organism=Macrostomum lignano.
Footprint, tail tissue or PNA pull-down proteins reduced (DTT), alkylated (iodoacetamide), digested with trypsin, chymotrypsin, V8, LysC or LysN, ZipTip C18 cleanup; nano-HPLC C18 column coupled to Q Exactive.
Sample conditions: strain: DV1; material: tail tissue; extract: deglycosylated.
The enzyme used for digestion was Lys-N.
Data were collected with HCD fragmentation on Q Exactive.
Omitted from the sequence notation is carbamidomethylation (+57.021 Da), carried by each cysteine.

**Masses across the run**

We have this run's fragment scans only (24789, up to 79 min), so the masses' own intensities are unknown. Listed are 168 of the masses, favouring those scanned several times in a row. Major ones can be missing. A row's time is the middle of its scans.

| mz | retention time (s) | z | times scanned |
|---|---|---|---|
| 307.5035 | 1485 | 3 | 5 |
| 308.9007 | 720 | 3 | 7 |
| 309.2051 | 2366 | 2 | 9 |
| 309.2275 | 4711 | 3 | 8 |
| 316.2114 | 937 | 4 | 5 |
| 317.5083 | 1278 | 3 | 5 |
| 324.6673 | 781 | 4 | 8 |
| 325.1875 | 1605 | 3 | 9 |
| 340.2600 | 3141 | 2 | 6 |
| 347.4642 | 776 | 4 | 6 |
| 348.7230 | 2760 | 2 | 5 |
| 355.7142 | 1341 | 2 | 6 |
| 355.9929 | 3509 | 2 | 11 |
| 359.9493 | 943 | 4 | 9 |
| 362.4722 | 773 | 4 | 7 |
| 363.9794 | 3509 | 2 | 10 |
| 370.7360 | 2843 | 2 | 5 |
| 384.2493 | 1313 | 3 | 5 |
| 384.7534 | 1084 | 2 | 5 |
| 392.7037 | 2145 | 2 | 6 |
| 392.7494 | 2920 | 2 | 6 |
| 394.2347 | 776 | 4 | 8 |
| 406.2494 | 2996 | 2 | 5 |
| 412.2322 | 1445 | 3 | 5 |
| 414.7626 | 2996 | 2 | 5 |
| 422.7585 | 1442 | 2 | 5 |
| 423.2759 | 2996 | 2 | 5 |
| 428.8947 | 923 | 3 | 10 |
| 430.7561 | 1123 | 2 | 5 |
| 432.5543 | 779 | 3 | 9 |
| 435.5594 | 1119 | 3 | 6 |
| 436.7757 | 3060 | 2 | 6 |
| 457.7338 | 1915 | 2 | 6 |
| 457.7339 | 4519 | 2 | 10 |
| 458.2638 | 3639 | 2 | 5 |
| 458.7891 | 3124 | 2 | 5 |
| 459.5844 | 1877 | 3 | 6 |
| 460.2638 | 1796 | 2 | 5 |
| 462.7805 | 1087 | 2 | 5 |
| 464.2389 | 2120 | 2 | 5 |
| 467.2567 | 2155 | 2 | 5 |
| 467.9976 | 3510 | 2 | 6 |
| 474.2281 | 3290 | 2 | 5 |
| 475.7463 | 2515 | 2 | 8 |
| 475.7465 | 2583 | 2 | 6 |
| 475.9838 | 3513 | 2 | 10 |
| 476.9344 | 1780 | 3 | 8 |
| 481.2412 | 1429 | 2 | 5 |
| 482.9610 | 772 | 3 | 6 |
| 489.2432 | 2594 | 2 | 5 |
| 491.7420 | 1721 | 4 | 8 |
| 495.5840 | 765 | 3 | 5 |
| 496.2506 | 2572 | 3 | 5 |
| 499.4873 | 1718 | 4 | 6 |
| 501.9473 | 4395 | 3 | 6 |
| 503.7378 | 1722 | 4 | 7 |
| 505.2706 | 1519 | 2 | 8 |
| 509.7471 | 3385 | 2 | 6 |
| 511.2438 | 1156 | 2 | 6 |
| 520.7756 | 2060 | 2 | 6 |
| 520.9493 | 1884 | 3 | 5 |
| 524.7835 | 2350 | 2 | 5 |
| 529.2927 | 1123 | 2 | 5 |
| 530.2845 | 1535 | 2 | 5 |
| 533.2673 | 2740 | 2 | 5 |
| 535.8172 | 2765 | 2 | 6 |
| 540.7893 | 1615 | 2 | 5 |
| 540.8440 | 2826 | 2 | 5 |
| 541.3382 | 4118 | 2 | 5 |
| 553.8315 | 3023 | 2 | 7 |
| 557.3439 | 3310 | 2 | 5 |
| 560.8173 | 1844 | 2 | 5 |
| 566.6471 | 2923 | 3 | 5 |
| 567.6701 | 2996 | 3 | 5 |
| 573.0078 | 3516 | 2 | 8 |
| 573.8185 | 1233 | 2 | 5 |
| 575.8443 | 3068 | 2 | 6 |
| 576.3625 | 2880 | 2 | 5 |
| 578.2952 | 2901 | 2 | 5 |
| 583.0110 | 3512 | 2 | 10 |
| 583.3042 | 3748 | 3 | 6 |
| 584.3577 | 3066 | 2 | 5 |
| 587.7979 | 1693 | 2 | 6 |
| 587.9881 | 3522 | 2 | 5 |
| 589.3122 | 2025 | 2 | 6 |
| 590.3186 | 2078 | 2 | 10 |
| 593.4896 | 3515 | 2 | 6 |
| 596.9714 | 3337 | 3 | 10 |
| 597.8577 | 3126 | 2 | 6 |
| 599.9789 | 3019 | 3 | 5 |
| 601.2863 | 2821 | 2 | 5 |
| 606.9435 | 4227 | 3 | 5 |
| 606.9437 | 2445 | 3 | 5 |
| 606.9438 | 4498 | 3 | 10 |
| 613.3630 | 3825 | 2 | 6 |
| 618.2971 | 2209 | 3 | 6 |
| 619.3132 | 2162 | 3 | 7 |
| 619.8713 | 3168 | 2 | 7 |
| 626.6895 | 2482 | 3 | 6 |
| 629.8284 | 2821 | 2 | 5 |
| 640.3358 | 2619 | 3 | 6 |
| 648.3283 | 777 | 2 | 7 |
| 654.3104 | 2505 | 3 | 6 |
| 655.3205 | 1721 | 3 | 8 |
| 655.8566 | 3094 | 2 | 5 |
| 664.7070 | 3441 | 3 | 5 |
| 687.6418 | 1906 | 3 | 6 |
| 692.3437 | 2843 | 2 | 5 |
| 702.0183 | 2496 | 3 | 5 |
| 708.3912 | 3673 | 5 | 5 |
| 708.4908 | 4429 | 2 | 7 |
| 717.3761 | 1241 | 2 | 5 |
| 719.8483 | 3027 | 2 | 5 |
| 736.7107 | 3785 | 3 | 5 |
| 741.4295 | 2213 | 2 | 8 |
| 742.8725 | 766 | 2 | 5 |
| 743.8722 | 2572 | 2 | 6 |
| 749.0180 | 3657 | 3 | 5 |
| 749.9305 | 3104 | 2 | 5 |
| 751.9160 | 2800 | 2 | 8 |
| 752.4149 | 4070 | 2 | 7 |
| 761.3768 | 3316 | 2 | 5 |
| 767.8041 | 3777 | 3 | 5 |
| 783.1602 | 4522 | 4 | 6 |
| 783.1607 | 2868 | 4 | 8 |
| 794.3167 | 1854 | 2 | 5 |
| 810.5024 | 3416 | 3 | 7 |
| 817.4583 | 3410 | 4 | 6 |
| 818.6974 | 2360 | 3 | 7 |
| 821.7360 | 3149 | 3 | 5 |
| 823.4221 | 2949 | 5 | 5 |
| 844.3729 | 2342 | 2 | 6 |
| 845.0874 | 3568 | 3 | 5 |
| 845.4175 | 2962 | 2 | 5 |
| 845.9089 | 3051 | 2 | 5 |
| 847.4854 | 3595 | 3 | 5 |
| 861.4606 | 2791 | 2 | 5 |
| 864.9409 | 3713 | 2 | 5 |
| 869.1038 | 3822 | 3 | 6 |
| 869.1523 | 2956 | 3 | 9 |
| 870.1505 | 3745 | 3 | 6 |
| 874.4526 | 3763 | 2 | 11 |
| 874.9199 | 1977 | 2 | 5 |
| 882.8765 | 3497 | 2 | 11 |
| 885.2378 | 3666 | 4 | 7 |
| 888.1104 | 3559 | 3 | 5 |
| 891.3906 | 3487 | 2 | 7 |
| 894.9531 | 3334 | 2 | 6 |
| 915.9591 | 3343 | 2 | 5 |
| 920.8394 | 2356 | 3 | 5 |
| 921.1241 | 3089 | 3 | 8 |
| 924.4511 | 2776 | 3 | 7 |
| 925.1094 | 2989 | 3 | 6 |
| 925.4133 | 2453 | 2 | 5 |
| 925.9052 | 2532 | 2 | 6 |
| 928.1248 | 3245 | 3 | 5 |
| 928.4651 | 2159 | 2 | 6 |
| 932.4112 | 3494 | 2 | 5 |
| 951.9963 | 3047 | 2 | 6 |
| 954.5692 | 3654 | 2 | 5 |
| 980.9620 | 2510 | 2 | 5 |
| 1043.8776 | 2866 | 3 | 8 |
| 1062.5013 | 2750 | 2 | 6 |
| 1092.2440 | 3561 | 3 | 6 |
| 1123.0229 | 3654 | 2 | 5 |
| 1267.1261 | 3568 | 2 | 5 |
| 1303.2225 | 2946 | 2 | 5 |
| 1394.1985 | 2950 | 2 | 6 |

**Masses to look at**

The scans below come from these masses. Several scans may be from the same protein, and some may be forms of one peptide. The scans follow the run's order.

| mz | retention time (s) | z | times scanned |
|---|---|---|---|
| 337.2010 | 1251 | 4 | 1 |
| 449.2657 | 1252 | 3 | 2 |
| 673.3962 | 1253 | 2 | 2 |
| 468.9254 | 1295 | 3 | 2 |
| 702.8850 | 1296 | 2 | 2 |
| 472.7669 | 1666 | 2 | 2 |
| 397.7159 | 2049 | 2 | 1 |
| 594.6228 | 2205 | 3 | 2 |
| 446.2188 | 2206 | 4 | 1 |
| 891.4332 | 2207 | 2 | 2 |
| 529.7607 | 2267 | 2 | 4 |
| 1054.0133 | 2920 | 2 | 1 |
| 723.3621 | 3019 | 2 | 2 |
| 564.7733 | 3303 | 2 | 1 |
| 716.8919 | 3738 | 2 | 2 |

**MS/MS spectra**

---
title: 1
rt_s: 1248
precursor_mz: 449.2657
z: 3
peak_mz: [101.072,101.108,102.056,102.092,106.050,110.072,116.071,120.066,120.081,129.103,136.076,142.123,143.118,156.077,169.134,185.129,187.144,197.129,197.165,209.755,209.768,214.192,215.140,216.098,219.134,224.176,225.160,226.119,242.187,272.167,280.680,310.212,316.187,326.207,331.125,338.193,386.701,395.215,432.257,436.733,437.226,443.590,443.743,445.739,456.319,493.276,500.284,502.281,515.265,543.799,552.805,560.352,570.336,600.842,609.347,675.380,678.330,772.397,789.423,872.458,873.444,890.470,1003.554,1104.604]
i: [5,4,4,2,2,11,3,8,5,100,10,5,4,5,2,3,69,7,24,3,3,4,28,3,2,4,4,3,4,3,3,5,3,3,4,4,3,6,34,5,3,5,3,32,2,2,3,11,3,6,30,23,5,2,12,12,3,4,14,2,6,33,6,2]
Call: KITITNDKGRLS [0.99]
From: Heat shock cognate 71 kDa protein (A0A1I8I9V9)
What each peak is:
187.144  internal IT-CO
432.257  y4
890.470  y8
445.739  y8²⁺
552.805  y10²⁺
215.140  internal IT
560.352  y5
789.423  y7
675.380  y6
609.347  y11²⁺
502.281  y9²⁺
197.129  internal IT-H2O
395.215  y7²⁺
1003.554  y9
873.444  y8-NH3
543.799  y10-H2O²⁺
436.733  y8-H2O²⁺
443.590  prec-NH3³⁺
101.108  a1
331.125  internal TND
224.176  b2-H2O
225.160  b2-NH3
772.397  y7-NH3
338.193  y6²⁺
214.192  a2
242.187  b2
437.226  y8-NH3²⁺
216.098  internal TN
316.187  internal TIT
272.167  y5-NH3²⁺
386.701  y7-NH3²⁺
280.680  y5²⁺
326.207  b3-NH3
1104.604  y10
106.050  y1
456.319  b4
219.134  y2
872.458  y8-H2O
493.276  y9-H2O²⁺

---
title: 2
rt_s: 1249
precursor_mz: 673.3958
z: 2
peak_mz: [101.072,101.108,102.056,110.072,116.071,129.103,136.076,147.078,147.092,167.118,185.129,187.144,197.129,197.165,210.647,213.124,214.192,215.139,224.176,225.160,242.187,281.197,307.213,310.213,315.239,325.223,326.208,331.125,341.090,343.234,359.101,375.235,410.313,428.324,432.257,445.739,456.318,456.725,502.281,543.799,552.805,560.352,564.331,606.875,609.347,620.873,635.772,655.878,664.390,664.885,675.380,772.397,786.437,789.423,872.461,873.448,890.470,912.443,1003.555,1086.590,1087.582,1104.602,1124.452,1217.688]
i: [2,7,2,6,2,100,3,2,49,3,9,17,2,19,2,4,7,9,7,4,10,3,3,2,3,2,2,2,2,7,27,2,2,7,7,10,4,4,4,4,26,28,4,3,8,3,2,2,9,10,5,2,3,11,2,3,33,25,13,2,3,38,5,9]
The same neutral mass as scan 1, at another charge and at about the same time. Shared peaks include scan 1's y7, y8, y8²⁺, y9, y9²⁺, y10, y10²⁺ and y11²⁺.
Call: KITITNDKGRLS [0.99]
From: Heat shock cognate 71 kDa protein (A0A1I8I9V9)
What each peak is:
1104.602  y10
890.470  y8
560.352  y5
552.805  y10²⁺
187.144  internal IT-CO
1003.555  y9
789.423  y7
664.885  prec-NH3²⁺
242.187  b2
445.739  y8²⁺
215.139  internal IT
1217.688  y11
664.390  prec-H2O²⁺
609.347  y11²⁺
101.108  a1
432.257  y4
428.324  a4
343.234  b3
214.192  a2
224.176  b2-H2O
675.380  y6
225.160  b2-NH3
456.318  b4
564.331  b10²⁺
502.281  y9²⁺
543.799  y10-H2O²⁺
786.437  b7
1087.582  y10-NH3
315.239  a3
873.448  y8-NH3
620.873  b11²⁺
1086.590  y10-H2O
326.208  b3-NH3
331.125  internal TND
325.223  b3-H2O
197.129  internal IT-H2O
872.461  y8-H2O
772.397  y7-NH3
375.235  y3

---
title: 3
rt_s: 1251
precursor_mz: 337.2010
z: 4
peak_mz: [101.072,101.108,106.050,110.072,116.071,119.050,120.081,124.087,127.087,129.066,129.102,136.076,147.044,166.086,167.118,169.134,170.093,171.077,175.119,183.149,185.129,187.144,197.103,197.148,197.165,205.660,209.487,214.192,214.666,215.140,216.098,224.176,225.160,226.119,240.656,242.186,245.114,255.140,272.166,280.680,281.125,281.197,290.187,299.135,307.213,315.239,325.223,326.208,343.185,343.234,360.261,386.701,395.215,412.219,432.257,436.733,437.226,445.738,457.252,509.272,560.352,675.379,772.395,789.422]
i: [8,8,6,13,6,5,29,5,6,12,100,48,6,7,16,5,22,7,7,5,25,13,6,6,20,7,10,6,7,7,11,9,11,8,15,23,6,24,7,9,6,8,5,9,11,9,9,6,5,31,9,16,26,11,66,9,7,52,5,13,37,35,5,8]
Same neutral mass as scan 1, at another charge and at about the same time. The peaks in common include that scan's y1, y4, y5, y5²⁺, y6, y7, y7²⁺ and y8²⁺.
Call: KITITNDKGRLS [0.99]
From: Heat shock cognate 71 kDa protein (A0A1I8I9V9)
What each peak is:
432.257  y4
445.738  y8²⁺
560.352  y5
675.379  y6
343.234  b3
395.215  y7²⁺
242.186  b2
386.701  y7-NH3²⁺
187.144  internal IT-CO
216.098  internal TN
225.160  b2-NH3
224.176  b2-H2O
436.733  y8-H2O²⁺
325.223  b3-H2O
280.680  y5²⁺
315.239  a3
789.422  y7
101.108  a1
437.226  y8-NH3²⁺
272.166  y5-NH3²⁺
215.140  internal IT
214.192  a2
106.050  y1
326.208  b3-NH3
772.395  y7-NH3
457.252  internal DKGR

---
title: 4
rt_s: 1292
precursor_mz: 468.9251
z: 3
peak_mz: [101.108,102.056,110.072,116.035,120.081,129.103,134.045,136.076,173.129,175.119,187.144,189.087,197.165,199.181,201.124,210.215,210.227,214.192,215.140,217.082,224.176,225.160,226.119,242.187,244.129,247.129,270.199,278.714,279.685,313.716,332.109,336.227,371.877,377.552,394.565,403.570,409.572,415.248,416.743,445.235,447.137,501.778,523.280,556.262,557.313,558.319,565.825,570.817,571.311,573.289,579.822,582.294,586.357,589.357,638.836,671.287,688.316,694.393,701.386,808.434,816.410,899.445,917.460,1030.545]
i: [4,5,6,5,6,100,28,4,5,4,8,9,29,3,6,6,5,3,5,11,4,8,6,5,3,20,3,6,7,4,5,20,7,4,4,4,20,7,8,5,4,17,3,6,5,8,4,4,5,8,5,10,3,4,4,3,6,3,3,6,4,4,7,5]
Call: KISEDDKKTILD [0.99]
From: Heat shock cognate 71 kDa protein (A0A1I8I9V9)
What each peak is:
134.045  y1
247.129  y2
582.294  y10²⁺
225.160  b2-NH3
573.289  b5
416.743  y7²⁺
556.262  b5-NH3
688.316  b6
116.035  y1-H2O
242.187  b2
571.311  b10-NH3²⁺
102.056  immonium E
579.822  b10²⁺
332.109  internal SED
570.817  b10-H2O²⁺
816.410  b7
638.836  y11²⁺
447.137  internal SEDD
224.176  b2-H2O
101.108  a1
589.357  y5
523.280  b9²⁺
214.192  a2
671.287  b6-NH3

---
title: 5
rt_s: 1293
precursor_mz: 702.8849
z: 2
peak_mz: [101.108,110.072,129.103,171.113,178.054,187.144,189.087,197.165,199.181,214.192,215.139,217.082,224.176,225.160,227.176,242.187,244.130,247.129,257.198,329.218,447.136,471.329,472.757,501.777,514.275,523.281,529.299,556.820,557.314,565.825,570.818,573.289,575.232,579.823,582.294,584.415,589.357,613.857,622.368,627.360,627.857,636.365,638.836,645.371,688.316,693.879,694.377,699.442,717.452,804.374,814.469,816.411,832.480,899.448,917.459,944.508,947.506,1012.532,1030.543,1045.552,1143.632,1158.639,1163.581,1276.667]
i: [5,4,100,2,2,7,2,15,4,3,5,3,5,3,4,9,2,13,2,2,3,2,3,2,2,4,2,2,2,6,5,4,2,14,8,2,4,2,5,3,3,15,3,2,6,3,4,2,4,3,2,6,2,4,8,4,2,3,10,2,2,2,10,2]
Same neutral mass as scan 4, in a different charge state and at about the same time. Recurring here: scan 4's b6, b7, b9²⁺, b10²⁺, y2, y5, y10²⁺ and y11²⁺.
Call: KISEDDKKTILD [0.99]
From: Heat shock cognate 71 kDa protein (A0A1I8I9V9)
What each peak is:
636.365  b11²⁺
579.823  b10²⁺
247.129  y2
1163.581  y10
242.187  b2
582.294  y10²⁺
187.144  internal TI-CO
688.316  b6
816.411  b7
101.108  a1
570.818  b10-H2O²⁺
224.176  b2-H2O
215.139  internal TI
944.508  b8
523.281  b9²⁺
589.357  y5
199.181  internal IL-CO
227.176  internal IL
694.377  prec-NH3²⁺
573.289  b5
717.452  y6
214.192  a2
447.136  internal SEDD
693.879  prec-H2O²⁺
638.836  y11²⁺
627.857  b11-NH3²⁺
217.082  internal SE
472.757  b8²⁺
225.160  b2-NH3
627.360  b11-H2O²⁺
244.130  internal DK
1276.667  y11
814.469  y7-H2O
947.506  y8
329.218  b3
832.480  y7
1158.639  b10
699.442  y6-H2O
257.198  internal KK
189.087  internal SE-CO
514.275  b9-H2O²⁺
471.329  internal KKTI
1045.552  b9

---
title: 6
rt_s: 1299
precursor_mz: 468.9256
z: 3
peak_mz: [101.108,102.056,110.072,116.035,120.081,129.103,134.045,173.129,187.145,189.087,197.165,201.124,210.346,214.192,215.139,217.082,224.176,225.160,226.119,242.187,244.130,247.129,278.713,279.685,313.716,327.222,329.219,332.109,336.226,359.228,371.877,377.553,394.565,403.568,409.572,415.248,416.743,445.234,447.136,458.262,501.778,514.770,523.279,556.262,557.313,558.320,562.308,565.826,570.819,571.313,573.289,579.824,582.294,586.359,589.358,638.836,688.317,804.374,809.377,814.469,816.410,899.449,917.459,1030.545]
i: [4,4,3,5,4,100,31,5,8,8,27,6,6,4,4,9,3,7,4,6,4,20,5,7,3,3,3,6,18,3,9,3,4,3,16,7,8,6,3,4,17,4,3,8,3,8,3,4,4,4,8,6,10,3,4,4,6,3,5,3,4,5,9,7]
Same neutral mass as scan 5, in a different charge state and at about the same time. Recurring here: that scan's b6, b7, b9²⁺, b10²⁺, y2, y5, y10²⁺ and y11²⁺.
Call: KISEDDKKTILD [0.99]
From: Heat shock cognate 71 kDa protein (A0A1I8I9V9)
What each peak is:
134.045  y1
247.129  y2
582.294  y10²⁺
573.289  b5
556.262  b5-NH3
416.743  y7²⁺
225.160  b2-NH3
579.824  b10²⁺
242.187  b2
688.317  b6
332.109  internal SED
116.035  y1-H2O
589.358  y5
816.410  b7
571.313  b10-NH3²⁺
101.108  a1
638.836  y11²⁺
102.056  immonium E
570.819  b10-H2O²⁺
514.770  b9-NH3²⁺
214.192  a2
458.262  b4
224.176  b2-H2O
447.136  internal SEDD
523.279  b9²⁺
814.469  y7-H2O
359.228  y6²⁺
329.219  b3

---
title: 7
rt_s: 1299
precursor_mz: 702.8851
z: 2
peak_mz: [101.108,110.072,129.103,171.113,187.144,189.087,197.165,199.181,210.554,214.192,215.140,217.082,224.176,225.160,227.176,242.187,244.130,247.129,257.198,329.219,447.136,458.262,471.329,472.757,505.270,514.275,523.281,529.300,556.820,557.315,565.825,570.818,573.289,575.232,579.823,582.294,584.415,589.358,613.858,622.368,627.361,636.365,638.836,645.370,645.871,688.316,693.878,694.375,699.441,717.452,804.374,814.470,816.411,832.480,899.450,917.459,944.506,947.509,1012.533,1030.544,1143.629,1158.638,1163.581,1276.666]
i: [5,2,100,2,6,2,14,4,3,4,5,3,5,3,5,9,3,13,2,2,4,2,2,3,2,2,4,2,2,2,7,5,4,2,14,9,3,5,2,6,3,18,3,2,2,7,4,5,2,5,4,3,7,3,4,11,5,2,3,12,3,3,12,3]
Same precursor as scan 5 and at about the same time. Shared peaks include scan 5's y5, y6, y7, y8, y10, y10²⁺, y11 and y11²⁺.
Call: KISEDDKKTILD [0.99]
From: Heat shock cognate 71 kDa protein (A0A1I8I9V9)
What each peak is:
636.365  b11²⁺
579.823  b10²⁺
247.129  y2
1163.581  y10
242.187  b2
582.294  y10²⁺
688.316  b6
816.411  b7
187.144  internal TI-CO
215.140  internal TI
589.358  y5
227.176  internal IL
717.452  y6
570.818  b10-H2O²⁺
944.506  b8
694.375  prec-NH3²⁺
101.108  a1
224.176  b2-H2O
523.281  b9²⁺
693.878  prec-H2O²⁺
573.289  b5
447.136  internal SEDD
214.192  a2
199.181  internal IL-CO
217.082  internal SE
638.836  y11²⁺
1158.638  b10
225.160  b2-NH3
472.757  b8²⁺
627.361  b11-H2O²⁺
244.130  internal DK
814.470  y7-H2O
1276.666  y11
832.480  y7
514.275  b9-H2O²⁺
699.441  y6-H2O
329.219  b3
471.329  internal KKTI
257.198  internal KK
189.087  internal SE-CO
947.509  y8
458.262  b4

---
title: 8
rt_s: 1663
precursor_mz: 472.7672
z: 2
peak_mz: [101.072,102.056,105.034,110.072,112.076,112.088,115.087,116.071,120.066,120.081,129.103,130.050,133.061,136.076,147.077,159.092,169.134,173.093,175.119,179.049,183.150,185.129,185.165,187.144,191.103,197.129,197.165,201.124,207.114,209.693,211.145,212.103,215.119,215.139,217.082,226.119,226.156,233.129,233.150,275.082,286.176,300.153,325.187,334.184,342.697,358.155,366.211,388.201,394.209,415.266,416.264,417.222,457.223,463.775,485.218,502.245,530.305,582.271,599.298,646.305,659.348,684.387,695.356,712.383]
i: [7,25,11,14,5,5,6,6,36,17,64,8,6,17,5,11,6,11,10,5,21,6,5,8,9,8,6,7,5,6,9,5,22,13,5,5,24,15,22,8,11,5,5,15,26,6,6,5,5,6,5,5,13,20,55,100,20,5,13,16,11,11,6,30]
Call: KVCNPIIT [0.99]
From: Heat shock cognate 71 kDa protein (A0A1I8I9V9)
What each peak is:
502.245  b4
485.218  b4-NH3
120.066  y1
712.383  b6
102.056  y1-H2O
233.150  y2
599.298  b5
215.139  y2-H2O
684.387  a6
211.145  b2-NH3
695.356  b6-NH3
325.187  internal NPI
300.153  b5²⁺
388.201  b3
582.271  b5-NH3

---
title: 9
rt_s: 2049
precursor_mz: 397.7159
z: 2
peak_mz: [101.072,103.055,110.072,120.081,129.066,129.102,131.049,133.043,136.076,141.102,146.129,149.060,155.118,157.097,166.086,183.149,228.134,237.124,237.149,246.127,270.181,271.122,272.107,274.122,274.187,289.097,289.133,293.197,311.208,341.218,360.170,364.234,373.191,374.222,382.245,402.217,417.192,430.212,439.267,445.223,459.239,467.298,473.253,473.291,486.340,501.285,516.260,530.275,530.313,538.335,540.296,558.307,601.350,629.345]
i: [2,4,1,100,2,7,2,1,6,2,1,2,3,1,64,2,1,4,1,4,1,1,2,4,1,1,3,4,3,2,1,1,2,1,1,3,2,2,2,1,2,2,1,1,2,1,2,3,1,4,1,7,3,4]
Call: KVCAVAF [0.80]; alternatively KCVAVAF [0.10]
From: Phorbol-ester/DAG-type domain-containing protein (A0A1I8IGQ6), if the peptide is right
What each peak is, assuming the first:
120.081  immonium F
166.086  y1
558.307  b5
237.124  y2
629.345  b6
601.350  a6
459.239  b4
430.212  internal VCAV
133.043  immonium C(cam)
530.313  a5
540.296  b5-H2O

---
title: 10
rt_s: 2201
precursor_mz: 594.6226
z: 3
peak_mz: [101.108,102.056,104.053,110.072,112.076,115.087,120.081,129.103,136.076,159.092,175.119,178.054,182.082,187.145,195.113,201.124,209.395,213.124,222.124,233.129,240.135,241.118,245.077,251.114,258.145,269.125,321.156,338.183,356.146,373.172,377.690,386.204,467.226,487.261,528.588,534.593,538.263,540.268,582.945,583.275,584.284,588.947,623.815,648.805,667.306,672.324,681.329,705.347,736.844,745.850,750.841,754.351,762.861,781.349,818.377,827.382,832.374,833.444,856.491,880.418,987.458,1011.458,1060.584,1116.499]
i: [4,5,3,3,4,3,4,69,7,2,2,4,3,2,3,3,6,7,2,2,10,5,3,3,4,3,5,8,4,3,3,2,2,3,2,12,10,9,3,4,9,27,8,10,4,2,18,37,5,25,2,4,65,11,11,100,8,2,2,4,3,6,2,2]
Call: KEDIERMVNEAERY [0.99]
From: Heat shock cognate 71 kDa protein (A0A1I8I9V9)
What each peak is:
827.382  y13²⁺
762.861  y12²⁺
705.347  y11²⁺
588.947  prec-NH3³⁺
818.377  y13-H2O²⁺
781.349  y6
538.263  y4
648.805  y10²⁺
240.135  b2-H2O
584.284  y9²⁺
338.183  y2
136.076  immonium Y
1011.458  y8
241.118  b2-NH3
321.156  y2-NH3
102.056  immonium E
101.108  a1
880.418  y7
667.306  y5
258.145  b2
754.351  y12-NH3²⁺
356.146  b3-NH3
182.082  y1
373.172  b3
104.053  immonium M
245.077  internal ED
377.690  b6-NH3²⁺
467.226  y3
386.204  b6²⁺

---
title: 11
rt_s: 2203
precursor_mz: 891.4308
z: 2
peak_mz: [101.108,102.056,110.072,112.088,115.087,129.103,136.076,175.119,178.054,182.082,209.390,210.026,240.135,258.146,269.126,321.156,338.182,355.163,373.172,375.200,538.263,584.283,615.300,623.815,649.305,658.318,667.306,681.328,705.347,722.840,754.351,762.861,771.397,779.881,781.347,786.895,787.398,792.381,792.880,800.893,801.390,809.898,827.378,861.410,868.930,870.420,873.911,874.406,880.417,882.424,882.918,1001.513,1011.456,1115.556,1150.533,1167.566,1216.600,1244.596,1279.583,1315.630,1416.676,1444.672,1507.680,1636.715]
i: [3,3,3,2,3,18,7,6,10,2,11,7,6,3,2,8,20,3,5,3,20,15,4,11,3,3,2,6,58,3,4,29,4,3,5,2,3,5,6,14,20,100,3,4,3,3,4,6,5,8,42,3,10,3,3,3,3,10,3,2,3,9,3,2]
The same neutral mass as scan 10, in a different charge state and at about the same time. Shared peaks include that scan's y5, y6, y7, y8, y9²⁺, y11²⁺, y12²⁺ and y13²⁺.
Call: KEDIERMVNEAERY [0.99]
From: Heat shock cognate 71 kDa protein (A0A1I8I9V9)
What each peak is:
705.347  y11²⁺
882.918  prec-NH3²⁺
762.861  y12²⁺
538.263  y4
801.390  b13²⁺ M+1
338.182  y2
584.283  y9²⁺
800.893  b13²⁺
1011.456  y8
1244.596  b10
1444.672  b12
882.424  prec-H2O²⁺
321.156  y2-NH3
136.076  immonium Y
240.135  b2-H2O
792.880  b13-NH3²⁺ M+1
880.417  y7
373.172  b3
792.381  b13-NH3²⁺
781.347  y6
771.397  b6
615.300  b5
754.351  y12-NH3²⁺
1216.600  a10
1279.583  y10-NH3
827.378  y13²⁺
658.318  b11²⁺
1150.533  y9-NH3
102.056  immonium E
1507.680  y12-NH3
722.840  b12²⁺
1001.513  b8
258.146  b2
101.108  a1
1167.566  y9
1115.556  b9
355.163  b3-H2O
1416.676  a12
1315.630  b11
112.088  immonium R-NH3
182.082  y1
1636.715  y13-NH3
667.306  y5

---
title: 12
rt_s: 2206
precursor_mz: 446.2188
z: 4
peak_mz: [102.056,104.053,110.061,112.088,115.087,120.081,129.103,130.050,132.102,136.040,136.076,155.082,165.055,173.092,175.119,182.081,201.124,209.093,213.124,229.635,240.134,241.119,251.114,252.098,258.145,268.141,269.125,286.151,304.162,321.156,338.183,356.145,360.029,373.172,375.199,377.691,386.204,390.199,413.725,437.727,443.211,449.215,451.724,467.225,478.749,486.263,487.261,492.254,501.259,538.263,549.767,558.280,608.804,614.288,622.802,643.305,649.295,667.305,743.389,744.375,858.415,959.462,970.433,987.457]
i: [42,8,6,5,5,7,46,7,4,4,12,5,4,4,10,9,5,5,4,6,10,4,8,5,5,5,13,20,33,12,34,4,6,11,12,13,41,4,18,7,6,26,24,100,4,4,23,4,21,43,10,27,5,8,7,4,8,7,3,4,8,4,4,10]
Same neutral mass as scan 10, at another charge and at about the same time. Shared peaks include that scan's b2, b3, b6²⁺, y1, y2, y3, y4 and y5.
Call: KEDIERMVNEAERY [0.99]
From: Heat shock cognate 71 kDa protein (A0A1I8I9V9)
What each peak is:
467.225  y3
538.263  y4
102.056  immonium E
386.204  b6²⁺
338.183  y2
558.280  b9²⁺
449.215  y3-H2O
451.724  b7²⁺
501.259  b8²⁺
286.151  internal ER
377.691  b6-NH3²⁺
321.156  y2-NH3
136.076  immonium Y
373.172  b3
549.767  b9-NH3²⁺
240.134  b2-H2O
182.081  y1
614.288  b10-NH3²⁺
649.295  y5-H2O
104.053  immonium M
622.802  b10²⁺
667.305  y5
443.211  b7-NH3²⁺
112.088  immonium R-NH3
268.141  internal ER-H2O
258.145  b2
492.254  b8-H2O²⁺
241.119  b2-NH3
356.145  b3-NH3

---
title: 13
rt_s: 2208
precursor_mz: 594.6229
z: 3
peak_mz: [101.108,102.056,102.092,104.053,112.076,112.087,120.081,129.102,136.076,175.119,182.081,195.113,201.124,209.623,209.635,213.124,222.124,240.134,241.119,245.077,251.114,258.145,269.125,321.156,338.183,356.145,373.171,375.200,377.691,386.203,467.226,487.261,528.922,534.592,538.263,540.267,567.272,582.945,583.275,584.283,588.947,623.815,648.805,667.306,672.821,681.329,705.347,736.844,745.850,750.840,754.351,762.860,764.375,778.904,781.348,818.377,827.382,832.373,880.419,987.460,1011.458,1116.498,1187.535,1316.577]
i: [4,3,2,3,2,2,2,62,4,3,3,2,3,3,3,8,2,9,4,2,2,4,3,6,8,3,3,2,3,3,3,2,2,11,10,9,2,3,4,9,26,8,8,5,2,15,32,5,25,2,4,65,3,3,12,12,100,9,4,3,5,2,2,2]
The same neutral mass as scan 11, at another charge and at about the same time. Shared peaks include scan 11's y5, y6, y7, y8, y9²⁺, y11²⁺, y12²⁺ and y13²⁺.
Call: KEDIERMVNEAERY [0.99]
From: Heat shock cognate 71 kDa protein (A0A1I8I9V9)
What each peak is:
827.382  y13²⁺
762.860  y12²⁺
705.347  y11²⁺
588.947  prec-NH3³⁺
818.377  y13-H2O²⁺
781.348  y6
538.263  y4
240.134  b2-H2O
584.283  y9²⁺
648.805  y10²⁺
338.183  y2
321.156  y2-NH3
1011.458  y8
667.306  y5
241.119  b2-NH3
136.076  immonium Y
880.419  y7
101.108  a1
258.145  b2
754.351  y12-NH3²⁺
356.145  b3-NH3
373.171  b3
182.081  y1
102.056  immonium E
467.226  y3
386.203  b6²⁺
104.053  immonium M
377.691  b6-NH3²⁺
245.077  internal ED
112.087  immonium R-NH3

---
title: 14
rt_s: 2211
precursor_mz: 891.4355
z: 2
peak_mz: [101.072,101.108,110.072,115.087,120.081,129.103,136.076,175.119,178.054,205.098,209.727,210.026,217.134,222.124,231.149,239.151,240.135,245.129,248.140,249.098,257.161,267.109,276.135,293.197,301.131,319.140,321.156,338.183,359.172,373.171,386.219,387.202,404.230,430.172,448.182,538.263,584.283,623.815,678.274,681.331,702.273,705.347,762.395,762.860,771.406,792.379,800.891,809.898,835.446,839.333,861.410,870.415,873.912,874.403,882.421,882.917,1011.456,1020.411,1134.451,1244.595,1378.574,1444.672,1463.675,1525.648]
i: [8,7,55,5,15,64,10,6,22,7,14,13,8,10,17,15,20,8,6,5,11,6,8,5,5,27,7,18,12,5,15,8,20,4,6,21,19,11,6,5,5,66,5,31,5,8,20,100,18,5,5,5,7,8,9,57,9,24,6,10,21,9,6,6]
Same precursor as scan 11 and at about the same time. Shared peaks include that scan's b12, b13²⁺, y2, y4, y8, y9²⁺, y11²⁺ and y12²⁺.
Call: KEDIERMVNEAERY [0.90]
From: Heat shock cognate 71 kDa protein (A0A1I8I9V9)
What each peak is:
705.347  y11²⁺
882.917  prec-NH3²⁺
762.860  y12²⁺
538.263  y4
800.891  b13²⁺
240.135  b2-H2O
584.283  y9²⁺
338.183  y2
1244.595  b10
136.076  immonium Y
882.421  prec-H2O²⁺
1011.456  y8
1444.672  b12
792.379  b13-NH3²⁺
321.156  y2-NH3
101.108  a1
373.171  b3
771.406  b6
Likely co-fragmented peptide: KQFPFNPNMTEEHY (2+), giving b2 257.161, y2 319.140, b3 404.230, y3 448.182, y5 678.274, b6 762.395, y8 1020.411, y9 1134.451, y11 1378.574, y12 1525.648

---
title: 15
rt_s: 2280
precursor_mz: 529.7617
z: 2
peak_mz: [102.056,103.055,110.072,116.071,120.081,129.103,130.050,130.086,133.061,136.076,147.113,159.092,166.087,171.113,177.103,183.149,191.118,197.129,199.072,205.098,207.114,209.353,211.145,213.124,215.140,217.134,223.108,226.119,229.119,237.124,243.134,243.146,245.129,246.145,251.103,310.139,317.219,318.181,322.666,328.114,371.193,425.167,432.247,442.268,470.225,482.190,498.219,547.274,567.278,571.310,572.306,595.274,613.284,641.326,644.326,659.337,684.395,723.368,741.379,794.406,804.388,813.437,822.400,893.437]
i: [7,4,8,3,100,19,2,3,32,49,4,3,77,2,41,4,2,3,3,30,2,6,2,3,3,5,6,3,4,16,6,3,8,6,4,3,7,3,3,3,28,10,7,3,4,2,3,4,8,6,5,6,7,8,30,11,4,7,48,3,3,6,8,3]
Call: KNSLESYAF [0.99]
From: Heat shock cognate 71 kDa protein (A0A1I8I9V9)
What each peak is:
120.081  immonium F
166.087  y1
136.076  immonium Y
237.124  y2
659.337  b6
822.400  b7
641.326  b6-H2O
102.056  immonium E
243.134  internal LE
223.108  internal SY-CO
572.306  b5
251.103  internal SY
243.146  b2
215.140  internal LE-CO
804.388  b7-H2O
794.406  a7
226.119  b2-NH3
893.437  b8

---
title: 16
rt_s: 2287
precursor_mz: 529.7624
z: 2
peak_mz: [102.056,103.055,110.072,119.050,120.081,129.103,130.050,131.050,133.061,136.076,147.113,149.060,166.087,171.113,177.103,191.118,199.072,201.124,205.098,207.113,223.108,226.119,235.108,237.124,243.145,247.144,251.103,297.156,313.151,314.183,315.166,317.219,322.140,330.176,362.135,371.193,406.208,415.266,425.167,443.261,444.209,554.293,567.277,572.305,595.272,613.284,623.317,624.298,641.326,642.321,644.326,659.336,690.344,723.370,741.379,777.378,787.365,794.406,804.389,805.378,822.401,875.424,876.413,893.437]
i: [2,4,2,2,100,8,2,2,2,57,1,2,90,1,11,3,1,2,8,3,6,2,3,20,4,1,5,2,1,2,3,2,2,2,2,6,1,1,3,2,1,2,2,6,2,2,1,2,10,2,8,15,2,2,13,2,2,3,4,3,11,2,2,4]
Same precursor as scan 15 and at about the same time. Recurring here: that scan's b2, b5, b6, b7, b8, y1 and y2.
Call: KNSLESYAF [0.99]
From: Heat shock cognate 71 kDa protein (A0A1I8I9V9)
What each peak is:
120.081  immonium F
166.087  y1
136.076  immonium Y
237.124  y2
659.336  b6
822.401  b7
641.326  b6-H2O
572.305  b5
223.108  internal SY-CO
251.103  internal SY
804.389  b7-H2O
243.145  b2
893.437  b8
794.406  a7
207.113  internal YA-CO
235.108  internal YA
805.378  b7-NH3
315.166  internal NSL
443.261  b4
226.119  b2-NH3
330.176  b3
201.124  internal SL
102.056  immonium E
322.140  internal SYA
554.293  b5-H2O
297.156  internal NSL-H2O
875.424  b8-H2O
876.413  b8-NH3
444.209  internal NSLE
313.151  b3-NH3
415.266  a4

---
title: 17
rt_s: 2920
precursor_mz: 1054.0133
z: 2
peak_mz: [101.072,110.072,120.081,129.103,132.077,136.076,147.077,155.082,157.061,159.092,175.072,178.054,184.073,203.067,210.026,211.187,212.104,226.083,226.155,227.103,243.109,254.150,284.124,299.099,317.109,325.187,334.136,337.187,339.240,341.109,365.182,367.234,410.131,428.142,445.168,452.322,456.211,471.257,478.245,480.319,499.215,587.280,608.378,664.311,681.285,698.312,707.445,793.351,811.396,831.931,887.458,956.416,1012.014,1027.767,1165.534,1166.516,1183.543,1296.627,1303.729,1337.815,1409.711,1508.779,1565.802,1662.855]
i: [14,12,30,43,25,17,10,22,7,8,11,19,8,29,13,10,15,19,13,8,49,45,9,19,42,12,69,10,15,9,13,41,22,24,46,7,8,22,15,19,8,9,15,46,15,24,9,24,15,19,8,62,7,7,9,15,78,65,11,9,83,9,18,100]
Call: SDNQPGVLIQVYEGERAMT [0.99]
From: Heat shock cognate 71 kDa protein (A0A1I8I9V9)
What each peak is:
1662.855  y15
1409.711  y12
1183.543  y10
1296.627  y11
956.416  y8
243.109  internal NQ
445.168  b4
664.311  y6
254.150  internal PGV
317.109  b3
367.234  internal PGVL
203.067  b2
793.351  y7
698.312  b7
428.142  b4-NH3
155.082  internal PG
299.099  b3-H2O
480.319  internal PGVLI
831.931  y15²⁺
1565.802  y14
136.076  immonium Y
1166.516  y10-NH3
681.285  b7-NH3
811.396  b8
478.245  y4
608.378  internal PGVLIQ
101.072  immonium Q
175.072  a2
1508.779  y13
1165.534  y10-H2O

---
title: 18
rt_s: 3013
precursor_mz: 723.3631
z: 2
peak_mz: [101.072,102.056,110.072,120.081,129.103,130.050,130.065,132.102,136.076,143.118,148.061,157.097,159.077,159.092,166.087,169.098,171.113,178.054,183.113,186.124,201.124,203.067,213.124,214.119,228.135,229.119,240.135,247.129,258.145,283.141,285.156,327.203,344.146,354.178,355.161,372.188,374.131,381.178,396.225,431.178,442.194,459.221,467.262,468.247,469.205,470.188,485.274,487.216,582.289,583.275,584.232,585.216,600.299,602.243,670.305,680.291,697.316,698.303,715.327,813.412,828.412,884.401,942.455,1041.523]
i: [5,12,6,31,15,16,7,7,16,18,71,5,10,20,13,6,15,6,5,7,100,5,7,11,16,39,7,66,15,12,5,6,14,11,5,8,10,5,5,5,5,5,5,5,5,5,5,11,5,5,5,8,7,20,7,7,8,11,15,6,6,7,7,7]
Call: DIDSNGILNVSAVE [0.99]
From: Heat shock cognate 71 kDa protein (A0A1I8I9V9)
What each peak is:
201.124  a2
148.061  y1
247.129  y2
229.119  b2
602.243  b6
143.118  internal GI-CO
228.135  internal LN
130.050  y1-H2O
258.145  internal VSA
171.113  internal GI
715.327  b7
344.146  b3
102.056  immonium E
214.119  internal NV
698.303  b7-NH3
374.131  internal DSNG
159.077  internal SA
372.188  internal SNGI
585.216  b6-NH3
697.316  b7-H2O
240.135  internal VSA-H2O
186.124  internal NV-CO
600.299  y6-H2O
942.455  b9
1041.523  b10
327.203  internal LNV
828.412  b8
584.232  b6-H2O
431.178  b4
203.067  internal DS
285.156  internal NGI

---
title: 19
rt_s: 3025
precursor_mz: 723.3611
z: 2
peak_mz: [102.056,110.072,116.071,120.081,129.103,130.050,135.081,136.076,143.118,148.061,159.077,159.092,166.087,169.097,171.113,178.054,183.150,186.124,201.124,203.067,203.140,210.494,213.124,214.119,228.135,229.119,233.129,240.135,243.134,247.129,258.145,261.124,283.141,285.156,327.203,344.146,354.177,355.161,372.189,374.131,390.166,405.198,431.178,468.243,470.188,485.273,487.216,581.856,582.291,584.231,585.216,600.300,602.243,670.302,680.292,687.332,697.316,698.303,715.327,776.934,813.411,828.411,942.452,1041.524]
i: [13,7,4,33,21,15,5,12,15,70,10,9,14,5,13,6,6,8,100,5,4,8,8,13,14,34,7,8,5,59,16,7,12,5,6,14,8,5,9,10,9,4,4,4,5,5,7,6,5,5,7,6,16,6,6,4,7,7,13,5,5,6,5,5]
The same precursor as scan 18 and at about the same time. Recurring here: that scan's b4, b6, b7, b8, b9, b10, y1 and y2.
Call: DIDSNGILNVSAVE [0.99]
From: Heat shock cognate 71 kDa protein (A0A1I8I9V9)
What each peak is:
201.124  a2
148.061  y1
247.129  y2
229.119  b2
602.243  b6
258.145  internal VSA
130.050  y1-H2O
143.118  internal GI-CO
228.135  internal LN
344.146  b3
715.327  b7
102.056  immonium E
171.113  internal GI
214.119  internal NV
159.077  internal SA
374.131  internal DSNG
372.189  internal SNGI
240.135  internal VSA-H2O
186.124  internal NV-CO
698.303  b7-NH3
697.316  b7-H2O
585.216  b6-NH3
327.203  internal LNV
828.411  b8
600.300  y6-H2O
203.067  internal DS
1041.524  b10
285.156  internal NGI
584.231  b6-H2O
942.452  b9
431.178  b4
405.198  y4
687.332  a7

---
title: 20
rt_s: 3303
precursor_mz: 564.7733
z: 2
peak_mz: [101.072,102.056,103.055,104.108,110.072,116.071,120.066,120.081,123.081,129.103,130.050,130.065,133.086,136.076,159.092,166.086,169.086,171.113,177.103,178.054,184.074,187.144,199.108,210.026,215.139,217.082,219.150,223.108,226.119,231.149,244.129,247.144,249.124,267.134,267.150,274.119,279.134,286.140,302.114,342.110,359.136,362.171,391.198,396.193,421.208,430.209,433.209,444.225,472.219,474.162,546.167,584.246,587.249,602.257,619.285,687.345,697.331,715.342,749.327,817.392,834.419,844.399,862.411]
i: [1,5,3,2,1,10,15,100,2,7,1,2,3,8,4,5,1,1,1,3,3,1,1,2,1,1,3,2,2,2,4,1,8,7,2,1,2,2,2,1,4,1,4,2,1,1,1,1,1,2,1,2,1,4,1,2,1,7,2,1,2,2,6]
Call: KDWGDLFFT [0.99]
From: PDZ and LIM domain protein Zasp (BOX15_Mlig018317g3, A0A267FX95)
What each peak is:
120.081  immonium F
120.066  y1
249.124  y2-H2O
267.134  y2
715.342  b6
862.411  b7
102.056  y1-H2O
602.257  b5
359.136  internal DWG
244.129  b2
159.092  immonium W
584.246  b5-H2O
302.114  internal DW
474.162  internal DWGD
286.140  internal GDL
834.419  a7
396.193  y3-H2O
844.399  b7-H2O
687.345  a6
226.119  b2-H2O
430.209  b3
274.119  internal DW-CO
433.209  internal GDLF
472.219  internal WGDL
697.331  b6-H2O

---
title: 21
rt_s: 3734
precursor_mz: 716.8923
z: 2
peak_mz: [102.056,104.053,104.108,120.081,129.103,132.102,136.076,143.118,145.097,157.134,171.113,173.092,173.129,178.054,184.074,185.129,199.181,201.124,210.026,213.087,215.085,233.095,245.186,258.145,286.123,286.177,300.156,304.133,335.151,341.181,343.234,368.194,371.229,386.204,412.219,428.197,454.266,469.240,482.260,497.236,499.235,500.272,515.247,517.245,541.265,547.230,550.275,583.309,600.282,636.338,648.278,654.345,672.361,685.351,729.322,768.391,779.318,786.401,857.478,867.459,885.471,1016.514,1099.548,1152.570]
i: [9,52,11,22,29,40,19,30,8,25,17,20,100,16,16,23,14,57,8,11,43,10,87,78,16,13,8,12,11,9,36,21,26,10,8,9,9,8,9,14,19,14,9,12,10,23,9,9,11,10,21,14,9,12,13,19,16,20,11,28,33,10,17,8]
Call: SLGIETAGGVMTALI [0.99]
From: Heat shock cognate 71 kDa protein (A0A1I8I9V9)
What each peak is:
173.129  a2
245.186  y2
258.145  b3
201.124  b2
104.053  immonium M
215.085  internal MT-H2O
132.102  y1
343.234  a4
885.471  b10
143.118  internal LG-CO
867.459  b10-H2O
371.229  b4
157.134  internal AL-CO
185.129  internal AL
786.401  b9
173.092  internal TA
768.391  b9-H2O
171.113  internal LG
1099.548  b12-H2O
286.123  internal MTA-H2O
654.345  b7-H2O
500.272  b5
286.177  internal TAL
304.133  internal MTA
857.478  a10
233.095  internal MT
1016.514  b11
583.309  b6-H2O
672.361  b7
102.056  immonium E
482.260  b5-H2O
145.097  internal TA-CO
300.156  internal GIE

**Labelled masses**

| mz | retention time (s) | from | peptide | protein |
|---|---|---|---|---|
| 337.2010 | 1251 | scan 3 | KITITNDKGRLS | Heat shock cognate 71 kDa protein (A0A1I8I9V9) |
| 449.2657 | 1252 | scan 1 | KITITNDKGRLS | Heat shock cognate 71 kDa protein (A0A1I8I9V9) |
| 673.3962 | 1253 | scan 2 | KITITNDKGRLS | Heat shock cognate 71 kDa protein (A0A1I8I9V9) |
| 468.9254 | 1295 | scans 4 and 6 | KISEDDKKTILD | Heat shock cognate 71 kDa protein (A0A1I8I9V9) |
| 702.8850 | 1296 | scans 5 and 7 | KISEDDKKTILD | Heat shock cognate 71 kDa protein (A0A1I8I9V9) |
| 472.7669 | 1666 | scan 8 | KVCNPIIT | Heat shock cognate 71 kDa protein (A0A1I8I9V9) |
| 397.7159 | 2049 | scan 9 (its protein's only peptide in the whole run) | KVCAVAF (uncertain) | Phorbol-ester/DAG-type domain-containing protein (A0A1I8IGQ6), if the peptide is right (rests on one peptide) |
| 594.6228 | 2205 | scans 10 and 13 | KEDIERMVNEAERY | Heat shock cognate 71 kDa protein (A0A1I8I9V9) |
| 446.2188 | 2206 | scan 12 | KEDIERMVNEAERY | Heat shock cognate 71 kDa protein (A0A1I8I9V9) |
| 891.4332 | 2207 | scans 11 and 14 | KEDIERMVNEAERY | Heat shock cognate 71 kDa protein (A0A1I8I9V9) |
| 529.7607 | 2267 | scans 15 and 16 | KNSLESYAF | Heat shock cognate 71 kDa protein (A0A1I8I9V9) |
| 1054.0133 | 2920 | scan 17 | SDNQPGVLIQVYEGERAMT | Heat shock cognate 71 kDa protein (A0A1I8I9V9) |
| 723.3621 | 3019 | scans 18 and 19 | DIDSNGILNVSAVE | Heat shock cognate 71 kDa protein (A0A1I8I9V9) |
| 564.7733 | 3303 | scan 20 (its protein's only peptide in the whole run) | KDWGDLFFT | PDZ and LIM domain protein Zasp (A0A267FX95) (rests on one peptide) |
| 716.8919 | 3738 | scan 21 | SLGIETAGGVMTALI | Heat shock cognate 71 kDa protein (A0A1I8I9V9) |

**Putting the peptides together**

- Scans 1, 2, 3, 4, 5, 6, 7, 8, 10, 11, 12, 13, 14, 15, 16, 17, 18, 19 and 21: 8 peptides of Heat shock cognate 71 kDa protein (A0A1I8I9V9). These scans cover residues 400-414, 432-450, 479-492, 500-525, 539-547, 561-572 and 601-608 of its 659 residues.